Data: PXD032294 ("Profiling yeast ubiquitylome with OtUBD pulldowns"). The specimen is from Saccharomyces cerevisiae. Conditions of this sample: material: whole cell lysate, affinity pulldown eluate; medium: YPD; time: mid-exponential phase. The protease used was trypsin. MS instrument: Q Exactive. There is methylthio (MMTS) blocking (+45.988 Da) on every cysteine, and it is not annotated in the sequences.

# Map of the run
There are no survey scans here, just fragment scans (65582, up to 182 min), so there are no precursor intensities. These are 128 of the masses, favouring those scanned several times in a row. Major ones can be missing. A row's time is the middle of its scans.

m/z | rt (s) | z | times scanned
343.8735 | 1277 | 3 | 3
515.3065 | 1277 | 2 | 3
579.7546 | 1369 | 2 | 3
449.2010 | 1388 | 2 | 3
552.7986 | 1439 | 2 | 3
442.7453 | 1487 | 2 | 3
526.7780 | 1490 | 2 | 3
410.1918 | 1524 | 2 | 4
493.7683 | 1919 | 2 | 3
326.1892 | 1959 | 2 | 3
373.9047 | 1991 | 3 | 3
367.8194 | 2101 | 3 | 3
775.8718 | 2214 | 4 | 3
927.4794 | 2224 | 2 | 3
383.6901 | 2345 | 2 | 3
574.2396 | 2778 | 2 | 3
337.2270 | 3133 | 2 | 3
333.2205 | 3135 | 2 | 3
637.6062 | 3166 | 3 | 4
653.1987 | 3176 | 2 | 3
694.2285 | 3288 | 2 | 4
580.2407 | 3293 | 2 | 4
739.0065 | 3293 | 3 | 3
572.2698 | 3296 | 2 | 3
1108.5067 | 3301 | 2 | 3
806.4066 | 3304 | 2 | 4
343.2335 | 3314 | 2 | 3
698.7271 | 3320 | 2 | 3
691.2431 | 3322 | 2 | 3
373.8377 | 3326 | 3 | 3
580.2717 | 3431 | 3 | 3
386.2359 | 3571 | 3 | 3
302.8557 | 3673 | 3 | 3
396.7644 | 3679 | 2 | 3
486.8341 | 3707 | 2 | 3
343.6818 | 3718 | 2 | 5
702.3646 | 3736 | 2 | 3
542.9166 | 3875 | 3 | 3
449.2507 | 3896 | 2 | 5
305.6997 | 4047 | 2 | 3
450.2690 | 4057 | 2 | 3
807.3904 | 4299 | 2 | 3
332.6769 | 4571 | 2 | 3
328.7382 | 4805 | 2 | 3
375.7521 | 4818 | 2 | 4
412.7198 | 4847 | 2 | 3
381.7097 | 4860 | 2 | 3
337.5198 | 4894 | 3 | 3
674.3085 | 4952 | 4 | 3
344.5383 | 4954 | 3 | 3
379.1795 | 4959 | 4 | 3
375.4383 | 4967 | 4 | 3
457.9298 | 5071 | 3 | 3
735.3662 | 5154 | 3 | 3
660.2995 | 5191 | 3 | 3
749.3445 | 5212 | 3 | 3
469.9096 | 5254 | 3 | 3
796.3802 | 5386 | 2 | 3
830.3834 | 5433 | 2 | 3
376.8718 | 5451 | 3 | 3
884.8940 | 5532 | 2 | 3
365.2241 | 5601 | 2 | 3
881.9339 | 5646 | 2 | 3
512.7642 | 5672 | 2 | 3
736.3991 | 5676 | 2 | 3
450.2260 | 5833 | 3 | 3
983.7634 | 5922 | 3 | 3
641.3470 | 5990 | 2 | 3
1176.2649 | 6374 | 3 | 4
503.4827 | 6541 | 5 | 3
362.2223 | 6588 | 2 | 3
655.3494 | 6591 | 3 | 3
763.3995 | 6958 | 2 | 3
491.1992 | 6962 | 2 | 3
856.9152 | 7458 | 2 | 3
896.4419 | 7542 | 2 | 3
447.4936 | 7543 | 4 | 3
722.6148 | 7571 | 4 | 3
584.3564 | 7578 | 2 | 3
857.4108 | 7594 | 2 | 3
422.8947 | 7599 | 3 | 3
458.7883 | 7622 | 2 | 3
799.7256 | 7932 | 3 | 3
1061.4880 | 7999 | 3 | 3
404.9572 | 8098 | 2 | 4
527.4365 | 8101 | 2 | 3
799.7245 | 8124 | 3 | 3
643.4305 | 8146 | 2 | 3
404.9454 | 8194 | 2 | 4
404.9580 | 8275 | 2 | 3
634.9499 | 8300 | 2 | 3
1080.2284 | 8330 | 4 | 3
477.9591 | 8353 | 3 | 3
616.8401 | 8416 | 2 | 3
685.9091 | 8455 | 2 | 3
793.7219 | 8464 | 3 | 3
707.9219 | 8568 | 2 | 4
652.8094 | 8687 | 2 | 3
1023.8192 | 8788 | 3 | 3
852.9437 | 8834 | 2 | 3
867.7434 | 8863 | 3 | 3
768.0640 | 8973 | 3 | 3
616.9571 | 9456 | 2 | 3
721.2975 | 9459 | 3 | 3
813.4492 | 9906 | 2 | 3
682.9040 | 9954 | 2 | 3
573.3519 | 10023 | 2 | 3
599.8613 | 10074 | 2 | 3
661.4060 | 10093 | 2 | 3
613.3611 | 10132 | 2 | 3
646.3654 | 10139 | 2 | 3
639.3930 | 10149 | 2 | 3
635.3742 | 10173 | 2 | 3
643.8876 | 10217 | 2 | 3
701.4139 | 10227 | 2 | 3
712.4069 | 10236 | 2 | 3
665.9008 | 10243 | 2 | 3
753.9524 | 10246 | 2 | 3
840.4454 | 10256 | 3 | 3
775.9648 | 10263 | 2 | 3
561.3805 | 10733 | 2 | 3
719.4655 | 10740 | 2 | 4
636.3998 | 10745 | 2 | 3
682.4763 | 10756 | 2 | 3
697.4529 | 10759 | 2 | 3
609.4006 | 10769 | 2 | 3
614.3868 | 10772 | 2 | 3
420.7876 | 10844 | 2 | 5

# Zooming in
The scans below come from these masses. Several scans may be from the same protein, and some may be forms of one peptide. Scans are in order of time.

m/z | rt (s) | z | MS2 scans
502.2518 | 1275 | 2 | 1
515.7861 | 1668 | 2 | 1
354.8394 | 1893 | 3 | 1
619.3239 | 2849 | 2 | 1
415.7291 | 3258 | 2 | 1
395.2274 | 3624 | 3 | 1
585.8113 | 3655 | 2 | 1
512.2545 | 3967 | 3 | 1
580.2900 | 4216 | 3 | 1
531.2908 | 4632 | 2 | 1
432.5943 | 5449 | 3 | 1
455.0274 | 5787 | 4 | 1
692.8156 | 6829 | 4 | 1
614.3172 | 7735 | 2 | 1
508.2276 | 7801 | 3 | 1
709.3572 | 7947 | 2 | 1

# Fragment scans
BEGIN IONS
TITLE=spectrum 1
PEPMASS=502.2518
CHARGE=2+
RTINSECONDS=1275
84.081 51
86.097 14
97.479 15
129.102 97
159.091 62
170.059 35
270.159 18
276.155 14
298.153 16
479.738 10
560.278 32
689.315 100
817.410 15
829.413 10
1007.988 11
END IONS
Matched peaks: y4 at 560.28; y5 +E at 689.32; y6 +K at 817.41; b2-NH3 at 298.15; Imm-K-NH3 at 84.08; Imm-W at 159.09
Peptide call: WKEEQQR
P(correct): 0.98
Source protein: tRNA (carboxymethyluridine(34)-5-O)-methyltransferase (TRM9, P49957)

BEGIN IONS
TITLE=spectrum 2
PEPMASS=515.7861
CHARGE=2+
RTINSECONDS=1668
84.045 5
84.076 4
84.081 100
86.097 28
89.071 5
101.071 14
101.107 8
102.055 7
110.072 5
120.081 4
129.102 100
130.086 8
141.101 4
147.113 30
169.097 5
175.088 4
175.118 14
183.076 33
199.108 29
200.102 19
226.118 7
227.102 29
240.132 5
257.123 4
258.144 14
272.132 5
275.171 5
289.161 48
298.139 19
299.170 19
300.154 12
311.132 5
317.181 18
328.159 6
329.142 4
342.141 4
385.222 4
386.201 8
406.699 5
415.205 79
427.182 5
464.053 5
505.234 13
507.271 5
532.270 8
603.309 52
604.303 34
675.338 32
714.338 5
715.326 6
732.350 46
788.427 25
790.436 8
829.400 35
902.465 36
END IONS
Matched peaks: y1 +R at 175.12; y2 +N at 289.16; y4 +TD at 505.23; y5 +V at 604.30; y6 +A at 675.34; y7 +L at 788.43; y8 +N at 902.47; y2-NH3 at 272.13; y7-NH3 2+ at 386.20; b2-NH3 at 226.12; a1 at 101.11; parent-NH3 2+ at 507.27; int NLA at 299.17; Imm-K-NH3 at 84.08; Imm-L/I at 86.10
Peptide call: KNLAVTDNR
P(correct): 0.99
Source protein: ATP-dependent bile acid permease (YBT1, P32386)

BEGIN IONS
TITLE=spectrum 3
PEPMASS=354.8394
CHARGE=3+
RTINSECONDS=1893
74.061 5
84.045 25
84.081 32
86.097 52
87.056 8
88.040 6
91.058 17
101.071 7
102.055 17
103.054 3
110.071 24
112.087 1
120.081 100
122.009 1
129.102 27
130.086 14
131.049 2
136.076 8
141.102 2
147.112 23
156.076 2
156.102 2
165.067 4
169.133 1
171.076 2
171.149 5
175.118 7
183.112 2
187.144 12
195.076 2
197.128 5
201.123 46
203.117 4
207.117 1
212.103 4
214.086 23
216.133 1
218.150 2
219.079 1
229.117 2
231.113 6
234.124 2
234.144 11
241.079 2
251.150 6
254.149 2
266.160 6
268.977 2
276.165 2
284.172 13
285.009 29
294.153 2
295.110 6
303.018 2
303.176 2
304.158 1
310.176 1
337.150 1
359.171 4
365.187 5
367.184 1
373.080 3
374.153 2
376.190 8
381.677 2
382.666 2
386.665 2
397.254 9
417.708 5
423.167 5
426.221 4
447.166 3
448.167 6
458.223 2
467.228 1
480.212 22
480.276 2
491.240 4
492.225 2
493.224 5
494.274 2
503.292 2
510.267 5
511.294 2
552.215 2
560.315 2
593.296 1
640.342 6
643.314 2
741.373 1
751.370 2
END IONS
Matched peaks: y1 +K at 147.11; y1 2+ at 74.06; y2 +H at 284.17; y3 +L at 397.25; y4 +N at 511.29; y5 +E at 640.34; y7 2+ +M(ox)Q at 458.22; b2 +FM(ox) at 295.11; b3 +Q at 423.17; b4 +E at 552.22; y1-H2O at 129.10; y1-NH3 at 130.09; y2-H2O at 266.16; y4-NH3 at 494.27; y6-NH3 at 751.37; y6-NH3 2+ at 376.19; y7-CH4SO 2+ at 426.22; b2-CH4SO at 231.11; b3-CH4SO at 359.17; Imm-E-H2O at 84.05; Imm-K-NH3 at 84.08; Imm-L/I at 86.10; Imm-N at 87.06; Imm-Q at 101.07; Imm-E at 102.06; Imm-H at 110.07; Imm-F at 120.08
Peptide call: FM(ox)QENLHK
P(correct): 0.99
Source protein: ATP-dependent bile acid permease (YBT1, P32386)

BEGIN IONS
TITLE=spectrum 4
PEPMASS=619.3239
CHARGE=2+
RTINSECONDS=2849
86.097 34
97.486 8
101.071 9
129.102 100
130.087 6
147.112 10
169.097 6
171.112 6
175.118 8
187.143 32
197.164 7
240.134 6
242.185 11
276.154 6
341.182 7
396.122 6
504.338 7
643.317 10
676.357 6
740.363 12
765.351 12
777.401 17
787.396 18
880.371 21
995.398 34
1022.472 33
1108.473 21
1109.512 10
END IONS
Matched peaks: y1 +K at 147.11; y2 +E at 276.15; y6 at 676.36; y7 +T at 777.40; y1-H2O at 129.10; y1-NH3 at 130.09; b2-NH3 at 169.10; Imm-L/I at 86.10; Imm-Q at 101.07
Peptide call: KGFQTITGEEK
P(correct): 0.90
Source protein: Probable ATP-dependent RNA helicase DHR1 (ECM16, Q04217)

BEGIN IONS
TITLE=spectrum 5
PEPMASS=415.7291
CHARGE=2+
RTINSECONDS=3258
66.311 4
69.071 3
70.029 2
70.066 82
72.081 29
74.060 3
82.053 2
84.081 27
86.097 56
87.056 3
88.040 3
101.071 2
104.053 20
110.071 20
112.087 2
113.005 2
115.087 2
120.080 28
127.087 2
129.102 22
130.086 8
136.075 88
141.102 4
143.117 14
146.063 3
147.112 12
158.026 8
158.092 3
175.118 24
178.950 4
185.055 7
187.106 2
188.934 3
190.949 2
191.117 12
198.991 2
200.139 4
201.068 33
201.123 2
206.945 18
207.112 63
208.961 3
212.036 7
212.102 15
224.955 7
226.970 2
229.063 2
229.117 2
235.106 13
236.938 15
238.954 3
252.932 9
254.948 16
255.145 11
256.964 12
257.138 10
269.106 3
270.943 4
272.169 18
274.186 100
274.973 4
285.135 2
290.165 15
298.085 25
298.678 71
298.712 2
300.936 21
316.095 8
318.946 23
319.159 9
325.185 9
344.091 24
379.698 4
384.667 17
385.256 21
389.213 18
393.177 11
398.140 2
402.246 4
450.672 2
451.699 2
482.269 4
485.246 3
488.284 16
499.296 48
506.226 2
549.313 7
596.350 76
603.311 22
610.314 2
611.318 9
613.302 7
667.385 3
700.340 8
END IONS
Matched peaks: y1 +R at 175.12; y2 +P at 272.17; y3 +L at 385.26; y4 +N at 499.30; y5 +P at 596.35; y5 2+ at 298.68; y6 +A at 667.39; b2 +YA at 235.11; y1-NH3 at 158.09; y2-NH3 at 255.15; y4-NH3 at 482.27; y5-NH3 2+ at 290.17; a2 at 207.11; int PN at 212.10; int PNL at 325.19; Imm-P at 70.07; Imm-L/I at 86.10; Imm-N at 87.06; Imm-R-NH3 at 112.09; Imm-Y at 136.08
Peptide call: YAPNLPR
P(correct): 0.99
Source protein: ATP-dependent bile acid permease (YBT1, P32386)

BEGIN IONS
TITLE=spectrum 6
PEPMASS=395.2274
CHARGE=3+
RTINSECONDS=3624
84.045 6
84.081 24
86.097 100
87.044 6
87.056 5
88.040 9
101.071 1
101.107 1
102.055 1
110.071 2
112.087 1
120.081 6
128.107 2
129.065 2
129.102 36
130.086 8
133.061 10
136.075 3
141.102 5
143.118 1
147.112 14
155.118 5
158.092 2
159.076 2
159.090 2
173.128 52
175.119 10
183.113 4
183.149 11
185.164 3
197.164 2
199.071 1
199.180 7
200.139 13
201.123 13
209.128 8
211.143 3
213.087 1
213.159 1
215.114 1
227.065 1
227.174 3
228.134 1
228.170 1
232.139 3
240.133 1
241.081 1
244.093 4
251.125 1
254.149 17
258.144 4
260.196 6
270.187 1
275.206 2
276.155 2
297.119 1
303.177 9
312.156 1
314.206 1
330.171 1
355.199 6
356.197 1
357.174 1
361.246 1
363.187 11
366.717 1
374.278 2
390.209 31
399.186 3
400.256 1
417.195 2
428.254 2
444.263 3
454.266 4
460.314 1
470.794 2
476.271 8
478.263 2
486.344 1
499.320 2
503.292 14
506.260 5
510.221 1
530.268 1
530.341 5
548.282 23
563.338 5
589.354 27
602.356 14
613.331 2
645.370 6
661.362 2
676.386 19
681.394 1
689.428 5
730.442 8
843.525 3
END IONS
Matched peaks: y1 +K at 147.11; y2 +K at 275.21; y3 +V at 374.28; y7 at 730.44; y8 +L at 843.53; y9 2+ +P at 470.79; b2 +DQ at 244.09; y1-H2O at 129.10; y1-NH3 at 130.09; b2-NH3 at 227.07; a1 at 88.04; int LGAD at 357.17; Imm-Q-NH3 at 84.05; Imm-K-NH3 at 84.08; Imm-L/I at 86.10; Imm-Q at 101.07; Imm-K at 101.11
Peptide call: DQPLGADIVKK
P(correct): 0.98
Source protein: Cyclin-dependent kinase 1 (CDC28, P00546)

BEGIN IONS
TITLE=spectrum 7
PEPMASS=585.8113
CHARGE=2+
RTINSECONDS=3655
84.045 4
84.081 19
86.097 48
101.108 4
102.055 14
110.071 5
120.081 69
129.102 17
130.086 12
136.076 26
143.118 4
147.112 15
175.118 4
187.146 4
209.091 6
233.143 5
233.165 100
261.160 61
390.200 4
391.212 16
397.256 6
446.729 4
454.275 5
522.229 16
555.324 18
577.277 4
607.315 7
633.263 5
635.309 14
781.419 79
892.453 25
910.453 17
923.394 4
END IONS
Matched peaks: y1 +K at 147.11; y3 +HI at 397.26; y4 +G at 454.28; y5 +T at 555.32; y7 +PE at 781.42; y7 2+ at 391.21; y8 +E at 910.45; b2 +FL at 261.16; b3 +E at 390.20; y1-H2O at 129.10; y1-NH3 at 130.09; y8-H2O at 892.45; y8-H2O 2+ at 446.73; a2 at 233.17; int PETGH at 522.23; int PETGHI at 635.31; Imm-E-H2O at 84.05; Imm-K-NH3 at 84.08; Imm-L/I at 86.10; Imm-K at 101.11; Imm-E at 102.06; Imm-H at 110.07; Imm-F at 120.08
Peptide call: FLEPETGHIK
P(correct): 0.99
Source protein: ATP-dependent bile acid permease (YBT1, P32386)

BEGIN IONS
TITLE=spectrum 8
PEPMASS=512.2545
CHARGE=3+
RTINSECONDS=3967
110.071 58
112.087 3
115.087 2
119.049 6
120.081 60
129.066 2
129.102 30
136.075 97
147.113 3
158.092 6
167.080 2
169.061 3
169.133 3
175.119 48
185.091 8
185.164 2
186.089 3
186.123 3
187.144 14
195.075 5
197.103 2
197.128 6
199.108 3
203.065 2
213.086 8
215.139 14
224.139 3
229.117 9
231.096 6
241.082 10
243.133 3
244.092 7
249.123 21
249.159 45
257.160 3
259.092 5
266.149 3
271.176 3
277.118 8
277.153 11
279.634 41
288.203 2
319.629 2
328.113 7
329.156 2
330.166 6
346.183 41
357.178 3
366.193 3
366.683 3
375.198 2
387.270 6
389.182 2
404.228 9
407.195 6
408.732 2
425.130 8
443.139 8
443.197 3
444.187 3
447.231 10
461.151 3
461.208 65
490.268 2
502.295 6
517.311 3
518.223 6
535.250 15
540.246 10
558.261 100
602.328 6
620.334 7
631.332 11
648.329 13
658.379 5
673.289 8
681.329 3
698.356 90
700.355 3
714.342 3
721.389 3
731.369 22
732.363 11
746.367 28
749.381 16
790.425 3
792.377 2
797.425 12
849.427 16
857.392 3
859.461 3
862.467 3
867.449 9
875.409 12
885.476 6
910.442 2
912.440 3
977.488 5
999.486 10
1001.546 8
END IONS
Matched peaks: y1 +R at 175.12; y3 +GN at 346.18; y4 +N(deam) at 461.21; y5 +P at 558.26; y5 2+ at 279.63; y6 +D at 673.29; b3 +KYD at 407.20; b4 +Q at 535.25; b5 +L at 648.33; b6 +T at 749.38; b6 2+ at 375.20; b7 +I at 862.47; b8 +D at 977.49; y1-NH3 at 158.09; y3-NH3 at 329.16; y4-H2O at 443.20; y4-NH3 at 444.19; b3-H2O at 389.18; b4-NH3 at 518.22; b6-H2O at 731.37; b6-NH3 2+ at 366.68; a6 at 721.39; int DP-CO at 185.09; int LT-CO at 187.14; int LT-H2O at 197.13; int DP at 213.09; int LT at 215.14; int ID at 229.12; int DQ at 244.09; int DPN(deam) at 328.11; int TID at 330.17; int DQL at 357.18; Imm-R-NH3 at 112.09; Imm-Y at 136.08
Peptide call: KYDQLTIDPN(deam)GNR
P(correct): 0.99
Source protein: ATP-dependent bile acid permease (YBT1, P32386)

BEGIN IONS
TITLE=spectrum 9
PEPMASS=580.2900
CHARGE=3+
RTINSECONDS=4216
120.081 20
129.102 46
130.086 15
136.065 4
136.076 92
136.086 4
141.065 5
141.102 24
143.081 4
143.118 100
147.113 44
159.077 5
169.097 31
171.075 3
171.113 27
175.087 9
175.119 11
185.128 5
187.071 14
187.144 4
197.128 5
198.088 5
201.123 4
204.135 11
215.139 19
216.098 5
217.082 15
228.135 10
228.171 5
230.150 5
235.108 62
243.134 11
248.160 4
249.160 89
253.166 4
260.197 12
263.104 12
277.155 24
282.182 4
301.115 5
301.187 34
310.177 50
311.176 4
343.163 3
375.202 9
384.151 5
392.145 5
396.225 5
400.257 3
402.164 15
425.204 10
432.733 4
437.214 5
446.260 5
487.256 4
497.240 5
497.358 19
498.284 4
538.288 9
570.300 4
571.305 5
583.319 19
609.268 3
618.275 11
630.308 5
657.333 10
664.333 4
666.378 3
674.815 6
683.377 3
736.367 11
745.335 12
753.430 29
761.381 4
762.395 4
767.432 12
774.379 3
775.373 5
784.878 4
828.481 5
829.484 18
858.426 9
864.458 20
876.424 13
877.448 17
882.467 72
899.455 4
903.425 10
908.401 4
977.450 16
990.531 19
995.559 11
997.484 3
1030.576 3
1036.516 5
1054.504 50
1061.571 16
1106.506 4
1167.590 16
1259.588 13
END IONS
Matched peaks: y1 +K at 147.11; y2 +Y at 310.18; y3 +D at 425.20; y4 +I at 538.29; y5 +K at 666.38; y6 +T at 767.43; y8 +DD at 997.48; y9 +G at 1054.50; y10 +L at 1167.59; y14 2+ at 784.88; b2 +AV at 171.11; b3 +G at 228.14; y1-H2O at 129.10; y1-NH3 at 130.09; a2 at 143.12; int GEN at 301.12; int GENT at 402.16; Imm-Y at 136.08
Peptide call: AVGENTLGDDTKIDYK
P(correct): 0.99
Source protein: Sodium/potassium exporting P-type ATPase 2 (ENA2, Q01896) (or a close relative)

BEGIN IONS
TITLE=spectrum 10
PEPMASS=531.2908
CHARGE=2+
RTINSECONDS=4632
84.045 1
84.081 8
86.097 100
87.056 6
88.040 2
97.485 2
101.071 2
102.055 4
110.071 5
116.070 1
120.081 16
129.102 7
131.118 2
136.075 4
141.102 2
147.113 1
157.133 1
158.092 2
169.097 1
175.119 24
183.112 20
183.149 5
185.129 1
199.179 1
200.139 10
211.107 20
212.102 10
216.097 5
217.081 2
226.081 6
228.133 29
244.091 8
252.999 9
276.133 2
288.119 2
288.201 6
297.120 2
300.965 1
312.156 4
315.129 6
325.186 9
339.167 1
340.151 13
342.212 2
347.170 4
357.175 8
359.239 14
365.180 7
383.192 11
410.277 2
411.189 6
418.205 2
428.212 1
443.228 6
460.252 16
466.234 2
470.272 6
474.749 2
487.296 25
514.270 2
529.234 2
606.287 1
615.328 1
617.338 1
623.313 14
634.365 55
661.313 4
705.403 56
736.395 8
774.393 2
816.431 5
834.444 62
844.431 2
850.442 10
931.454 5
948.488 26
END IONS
Matched peaks: y1 +R at 175.12; y2 +I at 288.20; y3 +A at 359.24; y4 +Q at 487.30; y5 +F at 634.37; y6 +A at 705.40; y7 +E at 834.44; y8 +N at 948.49; y8 2+ at 474.75; b2 +LN at 228.13; b3 +E at 357.18; b4 +A at 428.21; y1-NH3 at 158.09; y3-NH3 at 342.21; y4-NH3 at 470.27; y5-NH3 at 617.34; y7-H2O at 816.43; y8-NH3 at 931.45; y8-NH3 2+ at 466.23; b2-NH3 at 211.11; b3-H2O at 339.17; b3-NH3 at 340.15; b4-NH3 at 411.19; a2 at 200.14; int AI-CO at 157.13; int AI at 185.13; int NE-CO at 216.10; int NE-H2O at 226.08; int NE at 244.09; int FQ at 276.13; int NEA-H2O at 297.12; int NEA at 315.13; int AFQ at 347.17; int AFQA at 418.21; int FQAI at 460.25; Imm-E-H2O at 84.05; Imm-L/I at 86.10; Imm-N at 87.06; Imm-Q at 101.07; Imm-E at 102.06; Imm-F at 120.08
Peptide call: LNEAFQAIR
P(correct): 0.99
Source protein: ATP-dependent bile acid permease (YBT1, P32386)

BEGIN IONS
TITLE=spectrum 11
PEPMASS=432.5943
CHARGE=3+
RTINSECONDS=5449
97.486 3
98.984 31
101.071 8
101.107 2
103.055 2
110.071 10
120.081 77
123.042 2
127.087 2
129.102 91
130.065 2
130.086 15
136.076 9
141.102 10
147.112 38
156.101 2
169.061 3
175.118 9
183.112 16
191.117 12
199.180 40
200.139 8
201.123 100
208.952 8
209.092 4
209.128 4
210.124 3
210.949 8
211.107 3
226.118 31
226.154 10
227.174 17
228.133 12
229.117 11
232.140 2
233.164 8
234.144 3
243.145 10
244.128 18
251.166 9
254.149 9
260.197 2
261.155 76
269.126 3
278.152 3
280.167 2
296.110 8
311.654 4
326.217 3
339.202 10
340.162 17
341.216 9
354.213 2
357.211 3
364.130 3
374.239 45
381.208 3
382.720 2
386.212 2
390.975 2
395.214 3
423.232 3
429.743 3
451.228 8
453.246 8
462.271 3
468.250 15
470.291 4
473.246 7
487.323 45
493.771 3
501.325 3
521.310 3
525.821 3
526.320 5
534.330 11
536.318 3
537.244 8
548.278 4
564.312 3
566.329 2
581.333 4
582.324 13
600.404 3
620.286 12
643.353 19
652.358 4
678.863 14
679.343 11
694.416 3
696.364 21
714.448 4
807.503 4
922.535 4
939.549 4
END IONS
Matched peaks: y1 +K at 147.11; y2 +N at 261.16; y3 +I at 374.24; y4 +L at 487.32; y5 +L at 600.40; y6 +N at 714.45; y8 +PQ at 939.55; y9 2+ +K at 534.33; b2 +DL at 229.12; b3 +K at 357.21; b5 +PQ at 582.32; b6 +N at 696.36; b8 +LL at 922.54; y1-H2O at 129.10; y1-NH3 at 130.09; y2-H2O at 243.15; y2-NH3 at 244.13; y9-NH3 2+ at 525.82; b2-H2O at 211.11; b3-H2O at 339.20; b5-H2O at 564.31; b6-NH3 at 679.34; b10-H2O 2+ at 566.33; a2 at 201.12; int PQN at 340.16; int NLL at 341.22; int KPQ at 354.21; int PQNL at 453.25; Imm-Q at 101.07; Imm-K at 101.11
Peptide call: DLKPQNLLINK
P(correct): 0.99
Source protein: Cyclin-dependent kinase 1 (CDC28, P00546) (or a close relative)

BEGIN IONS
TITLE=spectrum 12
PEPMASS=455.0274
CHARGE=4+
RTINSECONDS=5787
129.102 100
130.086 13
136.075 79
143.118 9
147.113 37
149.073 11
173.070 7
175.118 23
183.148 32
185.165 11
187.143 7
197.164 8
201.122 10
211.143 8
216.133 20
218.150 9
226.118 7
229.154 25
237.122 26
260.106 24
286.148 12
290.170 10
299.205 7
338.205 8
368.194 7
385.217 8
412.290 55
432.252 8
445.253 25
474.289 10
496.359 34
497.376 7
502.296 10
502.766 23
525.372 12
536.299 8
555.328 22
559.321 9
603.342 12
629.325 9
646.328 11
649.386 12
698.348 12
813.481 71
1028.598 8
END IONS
Matched peaks: y1 +K at 147.11; y5 at 502.30; y6 +T at 603.34; y8 +PL at 813.48; y10 +SK at 1028.60; b3 +KGL at 299.21; b4 +L at 412.29; b5 +L at 525.37; y1-H2O at 129.10; y1-NH3 at 130.09; b12-H2O 2+ at 649.39; a5 at 497.38; Imm-Y at 136.08
Peptide call: KGLLLTYSKPLTGQGLK
P(correct): 0.99
Source protein: Probable ATP-dependent RNA helicase DHR1 (ECM16, Q04217)

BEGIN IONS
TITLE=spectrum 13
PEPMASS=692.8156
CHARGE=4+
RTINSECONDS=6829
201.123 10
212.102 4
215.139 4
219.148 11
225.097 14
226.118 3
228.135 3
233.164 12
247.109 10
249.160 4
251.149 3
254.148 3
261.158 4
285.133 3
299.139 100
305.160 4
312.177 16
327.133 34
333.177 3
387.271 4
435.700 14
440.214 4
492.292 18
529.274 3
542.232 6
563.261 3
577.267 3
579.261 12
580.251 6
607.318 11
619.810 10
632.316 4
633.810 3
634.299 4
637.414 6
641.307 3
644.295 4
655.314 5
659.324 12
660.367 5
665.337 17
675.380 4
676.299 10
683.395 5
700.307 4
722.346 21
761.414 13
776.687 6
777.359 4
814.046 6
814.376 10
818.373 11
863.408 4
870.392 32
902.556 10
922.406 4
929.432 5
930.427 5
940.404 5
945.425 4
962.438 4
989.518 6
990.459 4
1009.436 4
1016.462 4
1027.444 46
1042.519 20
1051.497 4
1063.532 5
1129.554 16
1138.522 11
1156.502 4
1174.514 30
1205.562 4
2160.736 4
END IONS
Matched peaks: -
Peptide call: no confident match

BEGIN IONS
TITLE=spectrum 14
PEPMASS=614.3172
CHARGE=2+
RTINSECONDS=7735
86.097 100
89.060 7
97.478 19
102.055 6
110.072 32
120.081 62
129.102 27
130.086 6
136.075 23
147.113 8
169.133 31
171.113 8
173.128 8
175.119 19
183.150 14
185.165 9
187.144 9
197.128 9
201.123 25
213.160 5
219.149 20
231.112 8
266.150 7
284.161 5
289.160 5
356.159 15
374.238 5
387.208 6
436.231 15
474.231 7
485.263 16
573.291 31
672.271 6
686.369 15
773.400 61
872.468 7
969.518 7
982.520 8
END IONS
Matched peaks: y1 +R at 175.12; y2 +N at 289.16; y3 +F at 436.23; y4 +H at 573.29; y5 +I at 686.37; y6 +S at 773.40; y6 2+ at 387.21; y7 +V at 872.47; y8 +P at 969.52; y8 2+ at 485.26; b3 +(pyro)-QFP at 356.16; a2 at 231.11; int PV-CO at 169.13; int SI-CO at 173.13; int PV at 197.13; int SI at 201.12; int PVS-H2O at 266.15; int PVS at 284.16; Imm-L/I at 86.10; Imm-H at 110.07; Imm-F at 120.08
Peptide call: (pyro)-QFPVSIHFNR
P(correct): 0.99
Source protein: Probable ATP-dependent RNA helicase DHR1 (ECM16, Q04217)

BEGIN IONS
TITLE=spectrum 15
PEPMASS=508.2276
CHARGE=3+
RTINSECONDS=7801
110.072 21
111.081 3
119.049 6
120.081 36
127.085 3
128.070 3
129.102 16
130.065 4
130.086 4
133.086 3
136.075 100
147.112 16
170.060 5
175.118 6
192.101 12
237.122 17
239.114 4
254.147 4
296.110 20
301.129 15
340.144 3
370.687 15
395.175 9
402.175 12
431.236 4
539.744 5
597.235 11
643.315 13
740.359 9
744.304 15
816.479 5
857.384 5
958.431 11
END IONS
Matched peaks: y1 +K at 147.11; y2 +C at 296.11; y3 +V at 395.18; y5 +SD at 597.24; y6 +F at 744.30; y7 +I at 857.38; y8 +T at 958.43; y1-H2O at 129.10; y1-NH3 at 130.09; y9-NH3 2+ at 539.74; a2 at 237.12; int HT at 239.11; int YH at 301.13; int TYH at 402.18; Imm-H at 110.07; Imm-F at 120.08; Imm-Y at 136.08
Peptide call: YTYHTIFSDVCK
P(correct): 0.99
Source protein: Nucleoporin NDC1 (NDC1, P32500)

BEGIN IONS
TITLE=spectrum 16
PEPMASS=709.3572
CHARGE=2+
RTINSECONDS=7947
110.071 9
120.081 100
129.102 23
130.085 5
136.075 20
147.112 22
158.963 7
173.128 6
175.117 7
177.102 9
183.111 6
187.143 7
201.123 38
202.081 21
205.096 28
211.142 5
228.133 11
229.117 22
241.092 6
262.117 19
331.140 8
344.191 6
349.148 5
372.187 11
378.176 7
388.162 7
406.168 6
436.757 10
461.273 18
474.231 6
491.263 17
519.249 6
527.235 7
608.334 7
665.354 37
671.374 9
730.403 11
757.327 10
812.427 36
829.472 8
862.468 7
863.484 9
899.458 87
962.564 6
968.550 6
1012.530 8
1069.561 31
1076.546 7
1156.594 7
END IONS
Matched peaks: y1 +K at 147.11; y4 +SNI at 461.27; y5 +F at 608.33; y6 +G at 665.35; y7 +F at 812.43; y8 +S at 899.46; y9 +L at 1012.53; y10 +G at 1069.56; y11 +S at 1156.59; b2 +FG at 205.10; b3 +G at 262.12; b4 +S at 349.15; b5 +G at 406.17; b6 +L at 519.25; y1-H2O at 129.10; y1-NH3 at 130.09; b4-H2O at 331.14; b5-H2O at 388.16; a2 at 177.10; a5 at 378.18; int LS-CO at 173.13; int LS-H2O at 183.11; int LS at 201.12; int SN at 202.08; int NI at 228.13; Imm-F at 120.08
Peptide call: FGGSGLSFGFSNIK
P(correct): 0.99
Source protein: Probable ATP-dependent RNA helicase DHR1 (ECM16, Q04217)

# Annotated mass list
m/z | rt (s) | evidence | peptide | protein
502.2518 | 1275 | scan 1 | WKEEQQR | TRM9
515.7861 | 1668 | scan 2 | KNLAVTDNR | YBT1
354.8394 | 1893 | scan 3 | FM(ox)QENLHK | YBT1
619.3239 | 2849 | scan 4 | KGFQTITGEEK | ECM16
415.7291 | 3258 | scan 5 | YAPNLPR | YBT1
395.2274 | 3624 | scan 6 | DQPLGADIVKK | CDC28
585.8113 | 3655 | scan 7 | FLEPETGHIK | YBT1
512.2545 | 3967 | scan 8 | KYDQLTIDPN(deam)GNR | YBT1
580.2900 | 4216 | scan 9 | AVGENTLGDDTKIDYK | ENA2 (or a close relative)
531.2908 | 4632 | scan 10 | LNEAFQAIR | YBT1
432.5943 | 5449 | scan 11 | DLKPQNLLINK | CDC28 (or a close relative)
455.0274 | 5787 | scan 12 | KGLLLTYSKPLTGQGLK | ECM16
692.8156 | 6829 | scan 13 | unknown | -
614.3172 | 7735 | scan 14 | (pyro)-QFPVSIHFNR | ECM16
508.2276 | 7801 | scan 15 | YTYHTIFSDVCK | NDC1
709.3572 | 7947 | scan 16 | FGGSGLSFGFSNIK | ECM16

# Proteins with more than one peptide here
- Scans 2, 3, 5, 7, 8 and 10: 6 peptides of ATP-dependent bile acid permease (YBT1, P32386). These scans cover residues 548-556, 560-568, 681-693, 1263-1270, 1390-1396 and 1431-1440 of its 1661 residues.
- Scans 4, 12, 14 and 16: 4 peptides of Probable ATP-dependent RNA helicase DHR1 (ECM16, Q04217). These scans cover residues 220-233, 587-596, 1184-1200 and 1254-1264 of its 1267 residues.
- Scans 6 and 11: 2 peptides of Cyclin-dependent kinase 1 (CDC28, P00546). These scans cover residues 105-115 and 136-146 of its 298 residues. 1 of the peptides could also come from a close relative.